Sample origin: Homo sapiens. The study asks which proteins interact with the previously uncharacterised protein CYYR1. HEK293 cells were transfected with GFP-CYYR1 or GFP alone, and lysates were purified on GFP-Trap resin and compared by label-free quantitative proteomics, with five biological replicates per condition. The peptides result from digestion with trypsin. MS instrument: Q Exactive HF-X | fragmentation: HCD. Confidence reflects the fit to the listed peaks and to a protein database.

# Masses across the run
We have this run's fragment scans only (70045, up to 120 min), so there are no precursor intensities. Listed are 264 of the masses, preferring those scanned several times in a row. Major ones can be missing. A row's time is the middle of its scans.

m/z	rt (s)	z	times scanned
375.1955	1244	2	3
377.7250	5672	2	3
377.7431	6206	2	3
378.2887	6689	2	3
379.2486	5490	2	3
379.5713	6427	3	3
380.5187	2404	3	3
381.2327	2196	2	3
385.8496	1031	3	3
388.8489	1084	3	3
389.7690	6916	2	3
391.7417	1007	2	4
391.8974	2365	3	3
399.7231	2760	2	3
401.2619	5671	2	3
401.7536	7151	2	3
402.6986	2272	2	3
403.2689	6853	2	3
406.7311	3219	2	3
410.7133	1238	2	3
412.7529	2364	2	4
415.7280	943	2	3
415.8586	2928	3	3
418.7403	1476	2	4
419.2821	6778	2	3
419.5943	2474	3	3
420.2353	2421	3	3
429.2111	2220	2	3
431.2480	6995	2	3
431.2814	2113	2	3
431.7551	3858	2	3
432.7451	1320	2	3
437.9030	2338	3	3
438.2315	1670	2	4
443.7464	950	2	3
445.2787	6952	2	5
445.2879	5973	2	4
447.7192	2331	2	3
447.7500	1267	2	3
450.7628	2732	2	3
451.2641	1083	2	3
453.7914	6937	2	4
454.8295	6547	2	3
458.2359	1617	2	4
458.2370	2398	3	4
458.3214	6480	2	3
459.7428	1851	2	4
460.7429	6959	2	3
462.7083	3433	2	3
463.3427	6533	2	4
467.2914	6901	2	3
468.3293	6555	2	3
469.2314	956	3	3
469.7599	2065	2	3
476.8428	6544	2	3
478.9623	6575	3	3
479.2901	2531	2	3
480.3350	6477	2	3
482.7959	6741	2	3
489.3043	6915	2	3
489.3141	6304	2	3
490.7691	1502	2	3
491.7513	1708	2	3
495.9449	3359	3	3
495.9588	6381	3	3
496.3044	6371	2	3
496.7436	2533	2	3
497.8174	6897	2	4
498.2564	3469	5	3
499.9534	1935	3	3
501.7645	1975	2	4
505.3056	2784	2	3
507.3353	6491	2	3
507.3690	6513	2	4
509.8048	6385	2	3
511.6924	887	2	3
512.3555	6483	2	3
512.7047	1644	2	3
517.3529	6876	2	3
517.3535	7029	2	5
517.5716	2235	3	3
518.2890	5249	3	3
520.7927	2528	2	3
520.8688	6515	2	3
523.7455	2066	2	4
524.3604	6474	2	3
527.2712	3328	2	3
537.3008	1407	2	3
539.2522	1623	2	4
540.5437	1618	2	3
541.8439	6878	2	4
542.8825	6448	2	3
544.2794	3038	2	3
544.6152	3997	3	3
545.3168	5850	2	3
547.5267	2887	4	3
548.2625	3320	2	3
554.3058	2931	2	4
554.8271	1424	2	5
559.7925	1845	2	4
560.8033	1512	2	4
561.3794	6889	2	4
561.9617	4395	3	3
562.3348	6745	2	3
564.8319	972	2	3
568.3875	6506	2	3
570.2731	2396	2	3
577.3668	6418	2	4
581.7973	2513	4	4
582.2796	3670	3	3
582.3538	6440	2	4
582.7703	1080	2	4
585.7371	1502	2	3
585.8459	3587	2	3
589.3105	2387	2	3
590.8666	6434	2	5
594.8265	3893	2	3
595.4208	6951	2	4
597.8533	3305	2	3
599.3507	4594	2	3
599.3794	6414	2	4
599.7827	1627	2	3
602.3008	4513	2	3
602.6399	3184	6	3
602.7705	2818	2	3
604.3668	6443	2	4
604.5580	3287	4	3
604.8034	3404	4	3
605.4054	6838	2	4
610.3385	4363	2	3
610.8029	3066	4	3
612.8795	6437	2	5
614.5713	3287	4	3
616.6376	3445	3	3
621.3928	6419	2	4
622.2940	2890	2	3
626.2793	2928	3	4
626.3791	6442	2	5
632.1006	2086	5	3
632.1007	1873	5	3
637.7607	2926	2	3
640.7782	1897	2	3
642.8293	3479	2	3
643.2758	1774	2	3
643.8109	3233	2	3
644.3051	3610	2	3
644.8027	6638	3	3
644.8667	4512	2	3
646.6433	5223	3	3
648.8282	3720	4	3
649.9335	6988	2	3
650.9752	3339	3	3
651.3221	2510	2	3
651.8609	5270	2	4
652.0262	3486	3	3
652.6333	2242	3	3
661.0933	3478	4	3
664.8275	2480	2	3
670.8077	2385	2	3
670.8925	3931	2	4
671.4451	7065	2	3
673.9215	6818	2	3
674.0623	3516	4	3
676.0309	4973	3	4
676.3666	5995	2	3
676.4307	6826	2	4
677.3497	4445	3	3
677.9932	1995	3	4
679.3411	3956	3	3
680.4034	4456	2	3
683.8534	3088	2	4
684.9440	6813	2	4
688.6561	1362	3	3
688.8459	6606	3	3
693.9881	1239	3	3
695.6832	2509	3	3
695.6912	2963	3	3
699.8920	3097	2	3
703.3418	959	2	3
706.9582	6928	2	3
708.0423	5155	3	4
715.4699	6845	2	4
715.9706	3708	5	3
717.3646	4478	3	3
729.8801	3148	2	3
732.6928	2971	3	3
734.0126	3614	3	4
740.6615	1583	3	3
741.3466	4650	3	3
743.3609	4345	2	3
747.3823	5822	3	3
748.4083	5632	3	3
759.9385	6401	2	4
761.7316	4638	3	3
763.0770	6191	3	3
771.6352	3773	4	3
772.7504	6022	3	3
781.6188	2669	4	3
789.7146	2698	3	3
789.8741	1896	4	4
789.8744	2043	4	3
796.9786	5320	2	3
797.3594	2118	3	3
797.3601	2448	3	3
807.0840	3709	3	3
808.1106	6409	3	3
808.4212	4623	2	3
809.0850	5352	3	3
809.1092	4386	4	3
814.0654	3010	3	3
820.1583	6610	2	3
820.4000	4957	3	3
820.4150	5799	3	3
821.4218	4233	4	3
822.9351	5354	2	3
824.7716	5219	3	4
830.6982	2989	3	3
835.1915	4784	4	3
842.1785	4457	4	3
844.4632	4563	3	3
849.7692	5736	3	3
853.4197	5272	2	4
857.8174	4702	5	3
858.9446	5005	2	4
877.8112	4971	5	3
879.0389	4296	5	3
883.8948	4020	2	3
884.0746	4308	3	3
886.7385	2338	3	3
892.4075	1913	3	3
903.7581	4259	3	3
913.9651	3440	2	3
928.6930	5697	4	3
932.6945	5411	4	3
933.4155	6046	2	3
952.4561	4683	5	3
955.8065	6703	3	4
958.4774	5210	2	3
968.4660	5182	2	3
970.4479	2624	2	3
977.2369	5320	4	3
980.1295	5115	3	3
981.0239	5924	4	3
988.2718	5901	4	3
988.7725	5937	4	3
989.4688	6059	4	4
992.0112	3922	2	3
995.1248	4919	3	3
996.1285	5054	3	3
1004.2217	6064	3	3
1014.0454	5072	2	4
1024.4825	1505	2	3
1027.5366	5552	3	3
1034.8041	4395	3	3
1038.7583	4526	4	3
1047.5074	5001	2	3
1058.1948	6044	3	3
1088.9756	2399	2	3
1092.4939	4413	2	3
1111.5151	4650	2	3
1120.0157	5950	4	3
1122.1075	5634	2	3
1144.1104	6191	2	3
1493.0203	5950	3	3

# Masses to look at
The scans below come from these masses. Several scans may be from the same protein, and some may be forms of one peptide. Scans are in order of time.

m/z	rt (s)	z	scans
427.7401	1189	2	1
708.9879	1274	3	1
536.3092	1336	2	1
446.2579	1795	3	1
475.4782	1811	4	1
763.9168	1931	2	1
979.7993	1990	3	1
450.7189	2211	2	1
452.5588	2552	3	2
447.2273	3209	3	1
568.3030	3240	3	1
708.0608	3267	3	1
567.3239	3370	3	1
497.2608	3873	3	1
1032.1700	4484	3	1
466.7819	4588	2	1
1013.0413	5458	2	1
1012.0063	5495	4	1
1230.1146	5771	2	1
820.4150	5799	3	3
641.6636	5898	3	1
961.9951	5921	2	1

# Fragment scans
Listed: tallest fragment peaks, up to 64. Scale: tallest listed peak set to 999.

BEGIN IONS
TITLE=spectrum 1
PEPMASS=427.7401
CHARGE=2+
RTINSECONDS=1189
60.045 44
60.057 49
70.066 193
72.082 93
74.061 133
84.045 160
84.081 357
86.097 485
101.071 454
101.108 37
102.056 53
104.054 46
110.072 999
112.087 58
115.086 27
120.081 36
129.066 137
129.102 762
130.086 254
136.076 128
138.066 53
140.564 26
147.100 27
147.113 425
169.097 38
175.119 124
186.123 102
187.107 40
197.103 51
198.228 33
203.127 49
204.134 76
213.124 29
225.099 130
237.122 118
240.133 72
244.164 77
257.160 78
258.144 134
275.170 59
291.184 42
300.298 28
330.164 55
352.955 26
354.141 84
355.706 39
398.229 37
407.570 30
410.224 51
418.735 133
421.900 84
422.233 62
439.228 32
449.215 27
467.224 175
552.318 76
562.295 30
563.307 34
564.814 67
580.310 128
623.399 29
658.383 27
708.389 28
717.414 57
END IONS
Possible peptides: {"HSELLQK": "very high, 99%"}
Source protein: Small ribosomal subunit protein bS1m (MRPS28, Q9Y2Q9)
Ion assignments:
ion	m/z
y1	147.11
y2	275.17
y6	717.41
b2	225.10
b3	354.14
b4	467.22
b5	580.31
y1-H2O	129.10
y1-NH3	130.09
y2-H2O	257.16
y2-NH3	258.14
b4-H2O	449.22
b5-H2O	562.30
a2	197.10
a4	439.23
precursor-H2O 2+	418.74
internal-SEL	330.16
S immonium	60.05
E-H2O immonium	84.05
K-NH3 immonium	84.08
L/I immonium	86.10
Q immonium	101.07
K immonium	101.11
E immonium	102.06
H immonium	110.07

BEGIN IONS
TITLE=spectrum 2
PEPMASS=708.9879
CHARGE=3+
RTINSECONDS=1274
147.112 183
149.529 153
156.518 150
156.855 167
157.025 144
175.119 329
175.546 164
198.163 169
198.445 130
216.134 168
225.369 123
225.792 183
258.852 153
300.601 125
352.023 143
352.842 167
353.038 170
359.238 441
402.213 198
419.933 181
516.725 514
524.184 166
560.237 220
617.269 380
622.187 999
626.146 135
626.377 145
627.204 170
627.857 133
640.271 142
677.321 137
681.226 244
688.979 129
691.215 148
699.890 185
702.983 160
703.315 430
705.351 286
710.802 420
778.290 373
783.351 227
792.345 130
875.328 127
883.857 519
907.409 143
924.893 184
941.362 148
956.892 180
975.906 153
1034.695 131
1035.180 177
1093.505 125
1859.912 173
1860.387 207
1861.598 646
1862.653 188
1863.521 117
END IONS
Possible peptides: {"NSSRDSGRGDSVSDSGSDALR": "high, 90%"}
Source protein: Programmed cell death protein 4 (PDCD4, Q53EL6)
Ion assignments:
ion	m/z
y1	175.12
y3	359.24
y7	705.35
y9	907.41
y11	1093.51
y16 2+	783.35
b5	560.24
b10 2+	516.73
b14 2+	710.80
b18 2+	883.86
b20 2+	975.91
b18-NH3 2+	875.33
precursor-H2O 3+	702.98
precursor-NH3 3+	703.32

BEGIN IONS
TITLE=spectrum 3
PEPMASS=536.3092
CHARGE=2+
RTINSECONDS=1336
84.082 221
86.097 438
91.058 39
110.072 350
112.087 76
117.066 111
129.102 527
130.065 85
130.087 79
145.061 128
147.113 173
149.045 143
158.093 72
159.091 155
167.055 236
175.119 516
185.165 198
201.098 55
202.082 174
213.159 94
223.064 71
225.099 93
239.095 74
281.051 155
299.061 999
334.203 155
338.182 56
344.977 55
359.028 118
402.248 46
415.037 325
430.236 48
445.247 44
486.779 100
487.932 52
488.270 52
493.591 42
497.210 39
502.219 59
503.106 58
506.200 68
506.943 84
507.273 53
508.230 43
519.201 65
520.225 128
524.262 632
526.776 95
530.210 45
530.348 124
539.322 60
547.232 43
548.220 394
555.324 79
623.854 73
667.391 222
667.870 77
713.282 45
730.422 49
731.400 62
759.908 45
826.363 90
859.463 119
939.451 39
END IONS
Possible peptides: {"VLEAVRQEK": "high, 90%"}
Source protein: Kinesin-like protein KIF15 (KIF15, Q9NS87)
Ion assignments:
ion	m/z
y1	147.11
y6	730.42
y7	859.46
y7 2+	430.24
y8 2+	486.78
b2	213.16
y1-H2O	129.10
y1-NH3	130.09
a2	185.17
K-NH3 immonium	84.08
L/I immonium	86.10
R-NH3 immonium	112.09
Probably co-isolated: SGGASHSELIHNLRK [z=3] - b2 145.06, b3 202.08, b6 497.21, b8 713.28, b10 939.45

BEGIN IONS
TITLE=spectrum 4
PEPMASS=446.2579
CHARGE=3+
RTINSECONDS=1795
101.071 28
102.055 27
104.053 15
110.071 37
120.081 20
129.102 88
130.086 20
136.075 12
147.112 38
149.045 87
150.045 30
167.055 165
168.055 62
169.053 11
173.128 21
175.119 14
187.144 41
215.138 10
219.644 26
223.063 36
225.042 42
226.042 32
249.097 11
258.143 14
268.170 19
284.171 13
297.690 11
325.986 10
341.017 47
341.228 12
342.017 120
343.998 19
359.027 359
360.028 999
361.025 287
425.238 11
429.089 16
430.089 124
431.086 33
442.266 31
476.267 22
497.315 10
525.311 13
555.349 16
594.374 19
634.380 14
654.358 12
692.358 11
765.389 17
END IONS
Possible peptides: {"KEALIQELQHK": "high, 90%"}
Source protein: Kinesin-like protein KIF15 (KIF15, Q9NS87)
Ion assignments:
ion	m/z
y1	147.11
y2	284.17
y4	525.31
y5	654.36
b2	258.14
b4	442.27
b5	555.35
y1-H2O	129.10
y1-NH3	130.09
y6-NH3	765.39
b4-NH3	425.24
Q immonium	101.07
E immonium	102.06
H immonium	110.07

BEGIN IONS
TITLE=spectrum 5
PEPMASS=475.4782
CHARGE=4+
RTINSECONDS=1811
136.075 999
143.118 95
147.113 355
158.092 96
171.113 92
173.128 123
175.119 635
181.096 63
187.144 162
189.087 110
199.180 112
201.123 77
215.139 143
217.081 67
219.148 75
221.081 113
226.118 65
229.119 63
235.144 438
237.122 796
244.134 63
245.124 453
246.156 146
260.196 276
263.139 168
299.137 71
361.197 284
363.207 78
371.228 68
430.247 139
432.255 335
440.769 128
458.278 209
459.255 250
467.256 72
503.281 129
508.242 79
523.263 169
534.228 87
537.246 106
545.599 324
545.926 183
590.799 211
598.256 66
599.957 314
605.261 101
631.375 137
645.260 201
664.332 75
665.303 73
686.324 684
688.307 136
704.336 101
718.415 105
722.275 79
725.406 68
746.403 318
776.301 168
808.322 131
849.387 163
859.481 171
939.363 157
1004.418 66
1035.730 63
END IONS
Possible peptides: {"TYDRDNSGMIDKNELK": "very high, 99%"}
Source protein: Programmed cell death protein 6 (PDCD6, O75340)
Ion assignments:
ion	m/z
y1	147.11
y2	260.20
y4	503.28
y5	631.38
y6	746.40
y7	859.48
y7 2+	430.25
y14 3+	545.60
y15 3+	599.96
y3-H2O	371.23
a2	237.12
Y immonium	136.08

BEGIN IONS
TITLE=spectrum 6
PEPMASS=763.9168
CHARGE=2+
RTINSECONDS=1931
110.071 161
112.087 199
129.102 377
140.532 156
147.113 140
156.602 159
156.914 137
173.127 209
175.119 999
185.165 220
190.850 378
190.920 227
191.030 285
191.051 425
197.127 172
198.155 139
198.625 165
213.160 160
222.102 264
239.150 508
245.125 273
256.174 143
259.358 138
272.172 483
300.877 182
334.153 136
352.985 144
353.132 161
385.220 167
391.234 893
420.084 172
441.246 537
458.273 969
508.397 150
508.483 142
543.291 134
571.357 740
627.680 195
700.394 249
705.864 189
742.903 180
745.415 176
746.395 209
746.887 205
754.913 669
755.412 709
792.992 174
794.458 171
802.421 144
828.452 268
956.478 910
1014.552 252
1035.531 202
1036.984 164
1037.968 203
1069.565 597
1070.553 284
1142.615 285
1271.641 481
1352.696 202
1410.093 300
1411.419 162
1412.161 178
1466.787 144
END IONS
Possible peptides: {"SKNKLEVTVESHR": "high, 90%"}
Source protein: Growth/differentiation factor 2 (GDF2, Q9UK05)
Ion assignments:
ion	m/z
y1	175.12
y8	956.48
y9	1069.57
b4	458.27
b5	571.36
b6	700.39
b4-NH3	441.25
b7-H2O 2+	391.23
precursor-H2O 2+	754.91
H immonium	110.07
R-NH3 immonium	112.09
precursor-H2O 2+ isotope	755.41

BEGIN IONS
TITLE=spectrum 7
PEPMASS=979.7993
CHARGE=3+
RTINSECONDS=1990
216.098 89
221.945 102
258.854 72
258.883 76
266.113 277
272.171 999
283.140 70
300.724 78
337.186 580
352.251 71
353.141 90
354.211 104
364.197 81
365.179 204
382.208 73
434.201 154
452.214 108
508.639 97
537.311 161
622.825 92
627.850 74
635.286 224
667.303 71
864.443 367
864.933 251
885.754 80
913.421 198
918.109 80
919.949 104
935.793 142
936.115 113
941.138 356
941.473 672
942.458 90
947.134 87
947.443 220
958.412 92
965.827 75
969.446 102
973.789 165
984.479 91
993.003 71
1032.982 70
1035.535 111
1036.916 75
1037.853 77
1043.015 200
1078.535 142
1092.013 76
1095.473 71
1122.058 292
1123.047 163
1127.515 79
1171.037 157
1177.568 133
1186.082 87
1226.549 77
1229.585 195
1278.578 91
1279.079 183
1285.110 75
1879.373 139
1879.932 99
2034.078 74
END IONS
Possible peptides: {"QGPVSQSATQQPVTADKQQGHEPVS(+79.97)PR": "high, 90%"}
Source protein: WW domain-containing adapter protein with coiled-coil (WAC, Q9BTA9)
Ion assignments:
ion	m/z
y2	272.17
y5	635.29
y8	958.41
y16 2+	913.42
y19 2+	1092.01
y20 2+	1127.52
y21 2+	1171.04
y23 2+	1278.58
y24 3+	885.75
y25 3+	918.11
b3	283.14
b4	382.21
b10	984.48
y5-H3PO4	537.31
y11-H3PO4 2+	622.83
y16-H3PO4 2+	864.44
y18-NH3 2+	1032.98
y19-H3PO4 2+	1043.02
y21-H3PO4 2+	1122.06
y22-H3PO4 2+	1186.08
y22-NH3 2+	1226.55
y23-H3PO4 2+	1229.59
b3-NH3	266.11
b4-H2O	364.20
b4-NH3	365.18
b5-NH3	452.21
b7-NH3	667.30
b21-H2O 2+	1078.54
a4	354.21
precursor-H3PO4 3+	947.13
precursor-H2O 3+	973.79
internal-SQ	216.10
y23 2+ isotope	1279.08

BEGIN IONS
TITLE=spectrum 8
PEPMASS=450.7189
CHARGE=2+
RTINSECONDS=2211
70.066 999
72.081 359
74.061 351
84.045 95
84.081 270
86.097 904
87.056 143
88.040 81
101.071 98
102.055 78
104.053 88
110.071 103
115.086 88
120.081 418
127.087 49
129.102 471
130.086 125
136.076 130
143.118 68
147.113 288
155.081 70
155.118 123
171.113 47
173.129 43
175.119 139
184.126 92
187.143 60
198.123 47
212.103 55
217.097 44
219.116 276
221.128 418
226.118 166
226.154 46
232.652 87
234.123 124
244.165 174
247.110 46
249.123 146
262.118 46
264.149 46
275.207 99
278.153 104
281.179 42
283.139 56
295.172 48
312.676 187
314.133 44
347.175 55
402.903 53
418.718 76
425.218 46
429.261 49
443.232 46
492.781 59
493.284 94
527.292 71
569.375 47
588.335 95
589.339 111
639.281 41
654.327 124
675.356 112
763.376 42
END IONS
Possible peptides: {"M(+15.99)VSAAFMK": "very high, 99%"}
Source protein: DNA replication licensing factor MCM3 (MCM3, P25205)
Ion assignments:
ion	m/z
y1	147.11
y2	278.15
y3	425.22
y6	654.33
b2	247.11
y1-H2O	129.10
y1-NH3	130.09
a2	219.12
precursor-CH4SO 2+	418.72
V immonium	72.08
K-NH3 immonium	84.08
M immonium	104.05
F immonium	120.08

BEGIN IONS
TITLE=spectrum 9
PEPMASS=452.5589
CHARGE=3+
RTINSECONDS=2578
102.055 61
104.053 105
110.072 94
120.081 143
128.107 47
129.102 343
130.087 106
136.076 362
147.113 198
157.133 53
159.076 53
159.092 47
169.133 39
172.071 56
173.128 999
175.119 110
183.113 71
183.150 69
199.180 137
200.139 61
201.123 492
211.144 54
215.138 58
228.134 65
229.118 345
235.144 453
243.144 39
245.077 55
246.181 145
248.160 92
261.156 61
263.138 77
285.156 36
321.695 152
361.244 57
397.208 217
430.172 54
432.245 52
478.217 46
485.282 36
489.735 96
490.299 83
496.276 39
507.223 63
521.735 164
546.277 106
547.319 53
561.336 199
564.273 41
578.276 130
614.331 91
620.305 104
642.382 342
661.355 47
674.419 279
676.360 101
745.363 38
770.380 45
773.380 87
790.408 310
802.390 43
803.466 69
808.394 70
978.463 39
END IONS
Possible peptides: {"SIISM(+15.99)FDRENK": "very high, 99%"}
Source protein: Programmed cell death protein 6 (PDCD6, O75340)
Ion assignments:
ion	m/z
y1	147.11
y2	261.16
y6	808.39
y7 2+	478.22
y8 2+	521.74
y9 2+	578.28
b2	201.12
y1-H2O	129.10
y1-NH3	130.09
y2-H2O	243.14
y8-CH4SO	978.46
y8-CH4SO 2+	489.74
y9-CH4SO 2+	546.28
b2-H2O	183.11
a2	173.13
E immonium	102.06
M immonium	104.05
F immonium	120.08

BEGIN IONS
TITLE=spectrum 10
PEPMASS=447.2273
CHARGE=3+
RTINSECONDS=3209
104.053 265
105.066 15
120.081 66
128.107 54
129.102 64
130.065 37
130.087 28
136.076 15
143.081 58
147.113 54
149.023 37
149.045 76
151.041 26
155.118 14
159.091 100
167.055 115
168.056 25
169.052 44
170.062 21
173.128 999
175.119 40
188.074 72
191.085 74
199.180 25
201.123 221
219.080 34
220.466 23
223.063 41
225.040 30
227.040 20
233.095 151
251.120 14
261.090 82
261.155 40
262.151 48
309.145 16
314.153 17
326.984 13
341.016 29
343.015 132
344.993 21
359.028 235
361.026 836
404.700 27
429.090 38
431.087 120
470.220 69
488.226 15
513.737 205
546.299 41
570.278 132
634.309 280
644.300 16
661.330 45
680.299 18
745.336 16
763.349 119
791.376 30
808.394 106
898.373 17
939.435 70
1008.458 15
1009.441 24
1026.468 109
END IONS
Against scan 9, this peptide measures about 15.99 Da lighter. Recurring here: scan 9's b2, y1, y2 and y6. Moved by the same mass, divided by the ion's charge: scan 9's y7 2+ to 470.22, y8 2+ to 513.74, y9 2+ to 570.28.
Possible peptides: {"SIISMFDRENK": "very high, 99%"}
Source protein: Programmed cell death protein 6 (PDCD6, O75340)
Ion assignments:
ion	m/z
y1	147.11
y2	261.16
y4	546.30
y5	661.33
y6	808.39
y6 2+	404.70
y7	939.44
y7 2+	470.22
y8	1026.47
y8 2+	513.74
y9 2+	570.28
b2	201.12
y1-H2O	129.10
y1-NH3	130.09
y5-NH3	644.30
y8-H2O	1008.46
y8-NH3	1009.44
a2	173.13
internal-SM-CO	191.09
internal-SM	219.08
M immonium	104.05
F immonium	120.08

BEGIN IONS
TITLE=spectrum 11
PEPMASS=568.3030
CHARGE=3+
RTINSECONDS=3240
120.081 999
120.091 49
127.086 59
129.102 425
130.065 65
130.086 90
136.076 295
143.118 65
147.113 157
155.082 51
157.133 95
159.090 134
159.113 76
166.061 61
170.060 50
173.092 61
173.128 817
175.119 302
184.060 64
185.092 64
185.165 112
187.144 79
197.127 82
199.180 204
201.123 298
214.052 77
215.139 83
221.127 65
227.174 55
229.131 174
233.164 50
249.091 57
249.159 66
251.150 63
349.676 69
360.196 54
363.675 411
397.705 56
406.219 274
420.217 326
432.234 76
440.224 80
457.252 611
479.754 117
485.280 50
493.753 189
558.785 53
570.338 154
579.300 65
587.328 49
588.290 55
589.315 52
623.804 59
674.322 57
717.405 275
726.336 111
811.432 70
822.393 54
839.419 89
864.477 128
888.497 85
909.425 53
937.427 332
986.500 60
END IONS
Possible peptides: {"GRFHGGNLFFLPGGAR": "high, 90%"}
Source protein: FAD-linked sulfhydryl oxidase ALR (GFER, P55789)
Ion assignments:
ion	m/z
y1	175.12
y4	360.20
y5	457.25
y5 2+	229.13
y6	570.34
y7	717.41
y8	864.48
b7	726.34
b7 2+	363.68
b8	839.42
b8 2+	420.22
b9	986.50
b9 2+	493.75
y5-NH3	440.22
b8-NH3	822.39
a8	811.43
internal-PG-CO	127.09
internal-PG	155.08
F immonium	120.08

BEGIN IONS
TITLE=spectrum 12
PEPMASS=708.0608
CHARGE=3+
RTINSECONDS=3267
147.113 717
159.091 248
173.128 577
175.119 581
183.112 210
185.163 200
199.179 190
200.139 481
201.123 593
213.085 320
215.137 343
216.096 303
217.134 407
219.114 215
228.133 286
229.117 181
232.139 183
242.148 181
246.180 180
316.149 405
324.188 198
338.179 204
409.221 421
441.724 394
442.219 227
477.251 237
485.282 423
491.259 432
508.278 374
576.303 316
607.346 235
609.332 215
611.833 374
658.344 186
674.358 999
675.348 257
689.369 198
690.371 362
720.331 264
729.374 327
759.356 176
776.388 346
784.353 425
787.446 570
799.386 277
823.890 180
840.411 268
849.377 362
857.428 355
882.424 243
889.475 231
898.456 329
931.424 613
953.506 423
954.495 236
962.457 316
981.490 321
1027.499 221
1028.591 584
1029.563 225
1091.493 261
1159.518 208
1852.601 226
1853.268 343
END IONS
Possible peptides: {"SQEGRPVQVIGALIGKQEGR": "very high, 99%"}
Source protein: COP9 signalosome complex subunit 6 (COPS6, Q7L5N1)
Ion assignments:
ion	m/z
y1	175.12
y2	232.14
y6	674.36
y7	787.45
y10	1028.59
b2	216.10
b8 2+	441.72
b9 2+	491.26
b11 2+	576.30
b12 2+	611.83
internal-IGA	242.15

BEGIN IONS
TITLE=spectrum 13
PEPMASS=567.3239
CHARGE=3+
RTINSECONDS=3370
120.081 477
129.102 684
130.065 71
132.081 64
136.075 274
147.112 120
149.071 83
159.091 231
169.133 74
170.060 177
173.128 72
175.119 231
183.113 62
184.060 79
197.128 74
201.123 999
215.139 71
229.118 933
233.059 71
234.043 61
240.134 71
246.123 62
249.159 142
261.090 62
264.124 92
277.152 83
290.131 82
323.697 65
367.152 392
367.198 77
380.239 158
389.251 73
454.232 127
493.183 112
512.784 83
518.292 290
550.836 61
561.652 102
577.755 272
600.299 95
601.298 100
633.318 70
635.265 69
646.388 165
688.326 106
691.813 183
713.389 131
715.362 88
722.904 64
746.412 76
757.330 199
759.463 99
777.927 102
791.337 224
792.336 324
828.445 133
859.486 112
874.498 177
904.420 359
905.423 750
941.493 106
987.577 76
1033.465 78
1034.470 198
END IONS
Possible peptides: {"KQEVDILDLKETLR": "very high, 99%"}
Source protein: Kinesin-like protein KIF15 (KIF15, Q9NS87)
Ion assignments:
ion	m/z
y1	175.12
y3	389.25
y4	518.29
y5	646.39
y5 2+	323.70
y6 2+	380.24
y7	874.50
y8	987.58
y9 2+	550.84
b5	600.30
b6	713.39
b8	941.49
y13-NH3 2+	777.93
b2-NH3	240.13
b2-H2O 2+	120.08
precursor-NH3 3+	561.65
Probably co-isolated: VELCSFSGYK [z=2] - y1 147.11, b2 229.12, y3 367.20, y4 454.23, y5 601.30, y6 688.33, y7 791.34, y8 904.42, y9 1033.47

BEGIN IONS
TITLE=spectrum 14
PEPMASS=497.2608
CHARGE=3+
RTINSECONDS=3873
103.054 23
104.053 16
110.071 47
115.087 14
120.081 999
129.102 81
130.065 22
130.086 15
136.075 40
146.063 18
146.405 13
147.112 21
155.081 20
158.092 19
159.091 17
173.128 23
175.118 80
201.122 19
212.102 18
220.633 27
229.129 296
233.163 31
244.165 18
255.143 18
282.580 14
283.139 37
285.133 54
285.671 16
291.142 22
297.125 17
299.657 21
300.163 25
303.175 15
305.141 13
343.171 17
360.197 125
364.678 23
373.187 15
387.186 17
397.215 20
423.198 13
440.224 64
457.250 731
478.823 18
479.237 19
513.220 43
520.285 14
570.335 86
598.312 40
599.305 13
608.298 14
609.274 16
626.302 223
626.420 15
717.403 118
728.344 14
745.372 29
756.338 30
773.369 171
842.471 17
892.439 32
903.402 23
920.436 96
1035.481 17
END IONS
Against scan 11, this peptide measures about 213.13 Da lighter. Shared peaks include scan 11's y1, y4, y5, y5 2+, y6 and y7. Moved by the same mass, divided by the ion's charge: scan 11's b7 to 513.22 (b5 here), b8 to 626.30 (b6 here), b9 to 773.37 (b7 here), b9 2+ to 387.19 (b7 2+ here).
Possible peptides: {"FHGGNLFFLPGGAR": "very high, 99%"}
Source protein: FAD-linked sulfhydryl oxidase ALR (GFER, P55789)
Ion assignments:
ion	m/z
y1	175.12
y3	303.18
y4	360.20
y5	457.25
y5 2+	229.13
y6	570.34
y6 2+	285.67
y7	717.40
b2	285.13
b5	513.22
b6	626.30
b7	773.37
b7 2+	387.19
b8	920.44
y1-NH3	158.09
y4-NH3	343.17
y5-NH3	440.22
b6-H2O	608.30
b6-NH3	609.27
b6-NH3 2+	305.14
b7-NH3	756.34
b8-NH3	903.40
a7	745.37
a8	892.44
internal-PG	155.08
internal-PGG	212.10
internal-PGGA	283.14
H immonium	110.07
F immonium	120.08

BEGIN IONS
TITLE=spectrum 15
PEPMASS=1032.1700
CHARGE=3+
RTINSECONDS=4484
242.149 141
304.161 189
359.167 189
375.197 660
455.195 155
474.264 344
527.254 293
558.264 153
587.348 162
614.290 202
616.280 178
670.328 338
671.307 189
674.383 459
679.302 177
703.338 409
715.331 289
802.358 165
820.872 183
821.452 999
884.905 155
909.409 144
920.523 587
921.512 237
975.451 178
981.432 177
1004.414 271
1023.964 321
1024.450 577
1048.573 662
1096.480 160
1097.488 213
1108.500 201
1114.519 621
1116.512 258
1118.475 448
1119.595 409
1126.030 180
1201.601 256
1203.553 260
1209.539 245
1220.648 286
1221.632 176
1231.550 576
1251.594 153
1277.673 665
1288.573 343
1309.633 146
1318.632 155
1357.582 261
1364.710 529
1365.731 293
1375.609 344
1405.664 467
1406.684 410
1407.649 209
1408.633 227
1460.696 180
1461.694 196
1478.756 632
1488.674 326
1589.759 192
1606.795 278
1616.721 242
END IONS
Possible peptides: {"RDSPASTSSDNLGSLQNSGTAQVFSLVAER": "very high, 99%"}
Source protein: E3 ubiquitin-protein ligase UBR3 (UBR3, Q6ZT12)
Ion assignments:
ion	m/z
y2	304.16
y3	375.20
y4	474.26
y5	587.35
y6	674.38
y7	821.45
y8	920.52
y9	1048.57
y10	1119.60
y11	1220.65
y12	1277.67
y13	1364.71
y14	1478.76
y15	1606.80
b3	359.17
b5	527.25
b6	614.29
b7	715.33
b8	802.36
b10	1004.41
b11	1118.48
b12	1231.55
b12 2+	616.28
b13	1288.57
b14	1375.61
b15	1488.67
b16	1616.72
b18 2+	909.41
b21 2+	1023.96
b29 2+	1460.70
b14-H2O	1357.58
b14-H2O 2+	679.30
a12	1203.55
internal-LQ	242.15

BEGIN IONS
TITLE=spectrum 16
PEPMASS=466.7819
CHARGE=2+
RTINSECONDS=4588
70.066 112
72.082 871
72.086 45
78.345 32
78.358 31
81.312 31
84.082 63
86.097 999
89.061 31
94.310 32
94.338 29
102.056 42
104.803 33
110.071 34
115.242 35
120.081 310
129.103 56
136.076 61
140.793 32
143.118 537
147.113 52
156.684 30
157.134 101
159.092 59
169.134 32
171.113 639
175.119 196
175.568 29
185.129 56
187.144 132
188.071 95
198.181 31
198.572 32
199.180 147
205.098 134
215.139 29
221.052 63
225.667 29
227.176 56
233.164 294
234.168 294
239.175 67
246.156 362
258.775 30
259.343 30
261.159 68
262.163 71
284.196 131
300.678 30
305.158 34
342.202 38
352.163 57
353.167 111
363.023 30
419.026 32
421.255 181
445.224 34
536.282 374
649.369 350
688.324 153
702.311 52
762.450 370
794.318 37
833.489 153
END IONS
Possible peptides: {"VALLDVFR": "high, 90%"}
Source protein: DNA replication licensing factor MCM3 (MCM3, P25205)
Ion assignments:
ion	m/z
y1	175.12
y3	421.26
y4	536.28
y5	649.37
y6	762.45
y7	833.49
b2	171.11
b3	284.20
y2-NH3	305.16
a2	143.12
internal-AL-CO	157.13
internal-AL	185.13
internal-LL-CO	199.18
internal-LL	227.18
internal-LLD	342.20
V immonium	72.08
L/I immonium	86.10
F immonium	120.08

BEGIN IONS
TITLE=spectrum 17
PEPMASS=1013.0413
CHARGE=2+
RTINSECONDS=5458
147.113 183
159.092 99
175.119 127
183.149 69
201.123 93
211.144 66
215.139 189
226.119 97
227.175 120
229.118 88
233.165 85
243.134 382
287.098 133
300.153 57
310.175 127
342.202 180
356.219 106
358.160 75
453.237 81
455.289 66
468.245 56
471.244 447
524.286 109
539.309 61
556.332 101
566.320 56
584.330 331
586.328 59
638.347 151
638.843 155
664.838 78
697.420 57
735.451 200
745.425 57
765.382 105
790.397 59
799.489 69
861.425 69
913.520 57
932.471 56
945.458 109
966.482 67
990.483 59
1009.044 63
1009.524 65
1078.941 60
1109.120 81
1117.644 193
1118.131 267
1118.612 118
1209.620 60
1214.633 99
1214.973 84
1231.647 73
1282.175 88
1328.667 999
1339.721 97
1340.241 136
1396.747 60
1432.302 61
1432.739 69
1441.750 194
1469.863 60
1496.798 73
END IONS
Possible peptides: {"LELDILPLQEANAELSEK": "very high, 99%"}
Source protein: Nucleoprotein TPR (TPR, P12270)
Ion assignments:
ion	m/z
y1	147.11
y7	790.40
y8	861.43
y9	990.48
y12	1328.67
y12 2+	664.84
y13	1441.75
b2	243.13
b3	356.22
b4	471.24
b5	584.33
b6	697.42
b4-H2O	453.24
b5-H2O	566.32
a2	215.14
a5	556.33
internal-LP-CO	183.15
internal-LS	201.12
internal-LP	211.14
internal-IL	227.18
internal-LD	229.12
internal-LDI	342.20
internal-ELD	358.16
internal-LDIL	455.29
internal-PLQE	468.25

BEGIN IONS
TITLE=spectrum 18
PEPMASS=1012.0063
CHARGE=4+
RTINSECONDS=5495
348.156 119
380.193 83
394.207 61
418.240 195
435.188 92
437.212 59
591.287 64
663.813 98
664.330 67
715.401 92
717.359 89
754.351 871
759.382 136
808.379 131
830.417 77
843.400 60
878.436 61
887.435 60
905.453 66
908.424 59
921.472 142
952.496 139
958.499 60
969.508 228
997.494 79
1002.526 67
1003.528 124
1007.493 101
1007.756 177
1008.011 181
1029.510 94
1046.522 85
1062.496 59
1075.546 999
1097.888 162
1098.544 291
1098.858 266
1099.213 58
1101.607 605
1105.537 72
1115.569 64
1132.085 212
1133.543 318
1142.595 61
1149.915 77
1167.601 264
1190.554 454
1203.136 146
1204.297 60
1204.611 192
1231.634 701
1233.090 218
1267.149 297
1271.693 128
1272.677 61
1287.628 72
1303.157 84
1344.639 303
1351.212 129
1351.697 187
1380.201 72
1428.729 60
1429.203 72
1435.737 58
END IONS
Possible peptides: {"(+42.01)-AAYSYRPGPGAGPGPAAGAALPDQSFLWNVFQRVDKDR": "high, 90%"}
Source protein: Programmed cell death protein 6 (PDCD6, O75340)
Ion assignments:
ion	m/z
y3	418.24
y15 2+	969.51
y17 2+	1075.55
y17 3+	717.36
y18 2+	1132.09
y19 2+	1167.60
y20 2+	1203.14
y21 2+	1231.63
y22 2+	1267.15
y24 2+	1351.21
y26 3+	952.50
y30 3+	1046.52
y32 3+	1097.89
y33 3+	1149.92
y34 3+	1204.30
b3	348.16
b4	435.19
b6	754.35
b8	908.42
b10	1062.50
b11	1133.54
b12	1190.55
b13	1287.63
b14	1344.64
b14-H2O 2+	663.81
a11	1105.54
precursor-H2O 4+	1007.49
precursor-NH3 4+	1007.76
internal-PGPGA	380.19
internal-PGPAA	394.21
internal-PGPGAG	437.21
precursor-NH3 4+ isotope	1008.01

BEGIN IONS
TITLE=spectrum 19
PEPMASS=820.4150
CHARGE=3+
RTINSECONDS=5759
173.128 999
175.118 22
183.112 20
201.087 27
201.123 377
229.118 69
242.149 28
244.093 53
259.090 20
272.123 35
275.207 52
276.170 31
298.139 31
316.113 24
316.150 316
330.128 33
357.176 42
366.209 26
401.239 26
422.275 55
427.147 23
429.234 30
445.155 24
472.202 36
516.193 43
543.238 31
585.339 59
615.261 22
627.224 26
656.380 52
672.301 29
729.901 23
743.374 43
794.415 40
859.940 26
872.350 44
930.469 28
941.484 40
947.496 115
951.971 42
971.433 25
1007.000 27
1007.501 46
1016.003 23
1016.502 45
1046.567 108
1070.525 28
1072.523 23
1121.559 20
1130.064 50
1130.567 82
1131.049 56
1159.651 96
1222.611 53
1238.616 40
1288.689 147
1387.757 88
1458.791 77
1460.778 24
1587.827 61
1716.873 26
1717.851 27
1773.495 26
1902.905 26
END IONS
Possible peptides: {"TVDLQDAEEAVELVQYAYFKK": "very high, 99%"}
Source protein: DNA replication licensing factor MCM3 (MCM3, P25205)
Ion assignments:
ion	m/z
y2	275.21
y3	422.28
y4	585.34
y5	656.38
y7	947.50
y8	1046.57
y9	1159.65
y10	1288.69
y11	1387.76
y12	1458.79
y12 2+	729.90
y13	1587.83
y13 2+	794.42
y14	1716.87
y16 2+	951.97
y17 2+	1016.00
y19 2+	1130.06
b2	201.12
b3	316.15
b4	429.23
y7-NH3	930.47
y17-H2O 2+	1007.00
y17-NH3 2+	1007.50
y19-NH3 2+	1121.56
b2-H2O	183.11
b3-H2O	298.14
a2	173.13
a4	401.24
internal-AE	201.09
internal-DL	229.12
internal-LQ	242.15
internal-QD	244.09
internal-EE	259.09
internal-FK	276.17
internal-DAE	316.11
internal-AEE	330.13
internal-DLQ	357.18
internal-DAEE	445.16
internal-DLQD	472.20
y17 2+ isotope	1016.50
y19 2+ isotope	1130.57

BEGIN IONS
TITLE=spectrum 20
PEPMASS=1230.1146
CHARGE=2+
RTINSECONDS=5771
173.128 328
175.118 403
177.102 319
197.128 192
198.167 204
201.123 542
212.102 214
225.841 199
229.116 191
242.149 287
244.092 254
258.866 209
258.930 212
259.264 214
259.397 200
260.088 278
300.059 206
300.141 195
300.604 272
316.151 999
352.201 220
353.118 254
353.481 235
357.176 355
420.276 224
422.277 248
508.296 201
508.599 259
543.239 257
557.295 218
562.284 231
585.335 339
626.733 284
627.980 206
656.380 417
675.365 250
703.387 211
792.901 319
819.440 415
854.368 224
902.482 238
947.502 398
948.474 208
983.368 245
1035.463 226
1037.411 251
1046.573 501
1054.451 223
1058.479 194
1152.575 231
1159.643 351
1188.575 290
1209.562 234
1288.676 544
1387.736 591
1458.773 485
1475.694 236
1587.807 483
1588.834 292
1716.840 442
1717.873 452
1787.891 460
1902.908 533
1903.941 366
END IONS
Same neutral mass as scan 19, at another charge and at about the same time. Recurring here: that scan's y4, y5, y7, y8, y9, y10, y11 and y12.
Possible peptides: {"TVDLQDAEEAVELVQYAYFKK": "very high, 99%"}
Source protein: DNA replication licensing factor MCM3 (MCM3, P25205)
Ion assignments:
ion	m/z
y3	422.28
y4	585.34
y5	656.38
y6	819.44
y7	947.50
y8	1046.57
y9	1159.64
y10	1288.68
y11	1387.74
y12	1458.77
y15	1787.89
b2	201.12
b3	316.15
b5	557.30
b10-H2O	1054.45
a2	173.13
internal-DLQ	357.18

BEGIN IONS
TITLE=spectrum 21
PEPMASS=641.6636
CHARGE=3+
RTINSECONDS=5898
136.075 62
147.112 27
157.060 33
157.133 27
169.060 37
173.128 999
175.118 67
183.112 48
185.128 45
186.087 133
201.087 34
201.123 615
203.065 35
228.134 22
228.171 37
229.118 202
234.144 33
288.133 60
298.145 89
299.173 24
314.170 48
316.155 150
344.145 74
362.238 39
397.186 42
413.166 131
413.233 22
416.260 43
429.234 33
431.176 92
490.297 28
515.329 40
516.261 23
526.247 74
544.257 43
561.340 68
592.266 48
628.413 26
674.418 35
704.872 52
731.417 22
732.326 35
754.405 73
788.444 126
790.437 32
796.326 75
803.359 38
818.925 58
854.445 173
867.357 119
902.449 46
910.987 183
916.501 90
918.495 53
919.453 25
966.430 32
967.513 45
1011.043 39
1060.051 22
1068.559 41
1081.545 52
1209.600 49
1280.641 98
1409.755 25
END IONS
Possible peptides: {"GQIAFDDFIQGCIVLQR": "high, 90%"}
Source protein: Programmed cell death protein 6 (PDCD6, O75340)
Ion assignments:
ion	m/z
y1	175.12
y3	416.26
y4	515.33
y5	628.41
y6	731.42
y7	788.44
y8	916.50
b2	186.09
b3	299.17
b2-NH3	169.06
Probably co-isolated: SLDLDSIIAEVKAQYEDIAQKSK [z=4] - y1 147.11, b2 201.12, y2 234.14, y3 362.24, b4 429.23, y4 490.30, b5 544.26, y6 674.42, y9 1081.55, y10 1209.60, y11 1280.64

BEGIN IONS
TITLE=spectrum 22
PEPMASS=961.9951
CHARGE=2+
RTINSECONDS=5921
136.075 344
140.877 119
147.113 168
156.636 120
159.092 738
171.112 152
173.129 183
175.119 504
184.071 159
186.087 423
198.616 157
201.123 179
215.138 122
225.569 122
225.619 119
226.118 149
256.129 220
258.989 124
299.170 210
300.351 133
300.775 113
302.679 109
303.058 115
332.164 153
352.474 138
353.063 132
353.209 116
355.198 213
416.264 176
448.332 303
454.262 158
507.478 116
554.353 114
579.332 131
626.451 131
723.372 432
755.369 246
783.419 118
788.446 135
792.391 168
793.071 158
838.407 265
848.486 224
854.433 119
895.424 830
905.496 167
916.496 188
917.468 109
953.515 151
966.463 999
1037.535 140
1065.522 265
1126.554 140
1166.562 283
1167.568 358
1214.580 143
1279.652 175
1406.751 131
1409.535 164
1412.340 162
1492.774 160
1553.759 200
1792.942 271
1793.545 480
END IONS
Same neutral mass as scan 21, in a different charge state and at about the same time. Shared peaks include scan 21's b2, b3, y1, y3, y7 and y8.
Possible peptides: {"GQIAFDDFIQGCIVLQR": "high, 90%"}
Source protein: Programmed cell death protein 6 (PDCD6, O75340)
Ion assignments:
ion	m/z
y1	175.12
y3	416.26
y7	788.45
y8	916.50
y13	1553.76
b2	186.09
b3	299.17

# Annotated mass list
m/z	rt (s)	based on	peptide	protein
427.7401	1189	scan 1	HSELLQK	MRPS28
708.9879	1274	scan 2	NSSRDSGRGDSVSDSGSDALR	PDCD4
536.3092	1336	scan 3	VLEAVRQEK	KIF15
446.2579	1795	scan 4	KEALIQELQHK	KIF15
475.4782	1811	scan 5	TYDRDNSGMIDKNELK	PDCD6
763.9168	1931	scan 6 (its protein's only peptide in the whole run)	SKNKLEVTVESHR	GDF2 (rests on one peptide)
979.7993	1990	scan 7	QGPVSQSATQQPVTADKQQGHEPVS(+79.97)PR	WAC
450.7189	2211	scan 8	M(+15.99)VSAAFMK	MCM3
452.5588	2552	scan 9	SIISM(+15.99)FDRENK	PDCD6
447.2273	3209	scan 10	SIISMFDRENK	PDCD6
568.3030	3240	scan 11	GRFHGGNLFFLPGGAR	GFER
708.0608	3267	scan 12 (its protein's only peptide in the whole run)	SQEGRPVQVIGALIGKQEGR	COPS6 (rests on one peptide)
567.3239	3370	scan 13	KQEVDILDLKETLR	KIF15
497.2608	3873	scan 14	FHGGNLFFLPGGAR	GFER
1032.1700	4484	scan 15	RDSPASTSSDNLGSLQNSGTAQVFSLVAER	UBR3
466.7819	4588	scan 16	VALLDVFR	MCM3
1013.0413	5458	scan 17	LELDILPLQEANAELSEK	TPR
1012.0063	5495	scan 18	(+42.01)-AAYSYRPGPGAGPGPAAGAALPDQSFLWNVFQRVDKDR	PDCD6
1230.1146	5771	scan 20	TVDLQDAEEAVELVQYAYFKK	MCM3
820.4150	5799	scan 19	TVDLQDAEEAVELVQYAYFKK	MCM3
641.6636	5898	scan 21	GQIAFDDFIQGCIVLQR	PDCD6
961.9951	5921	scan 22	GQIAFDDFIQGCIVLQR	PDCD6

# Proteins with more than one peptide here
- Scans 3, 4 and 13: 3 peptides of Kinesin-like protein KIF15 (KIF15, Q9NS87). These scans cover residues 934-942, 1035-1048 and 1096-1106 of its 1388 residues.
- Scans 5, 9, 10, 18, 21 and 22: 4 peptides of Programmed cell death protein 6 (PDCD6, O75340). These scans cover residues 2-39, 67-77, 101-116 and 144-160 of its 191 residues.
- Scans 8, 16, 19 and 20: 3 peptides of DNA replication licensing factor MCM3 (MCM3, P25205). These scans cover residues 562-569, 636-656 and 749-756 of its 808 residues.
- Scans 11 and 14: 2 peptides of FAD-linked sulfhydryl oxidase ALR (GFER, P55789). These scans cover residues 8-23 of its 205 residues.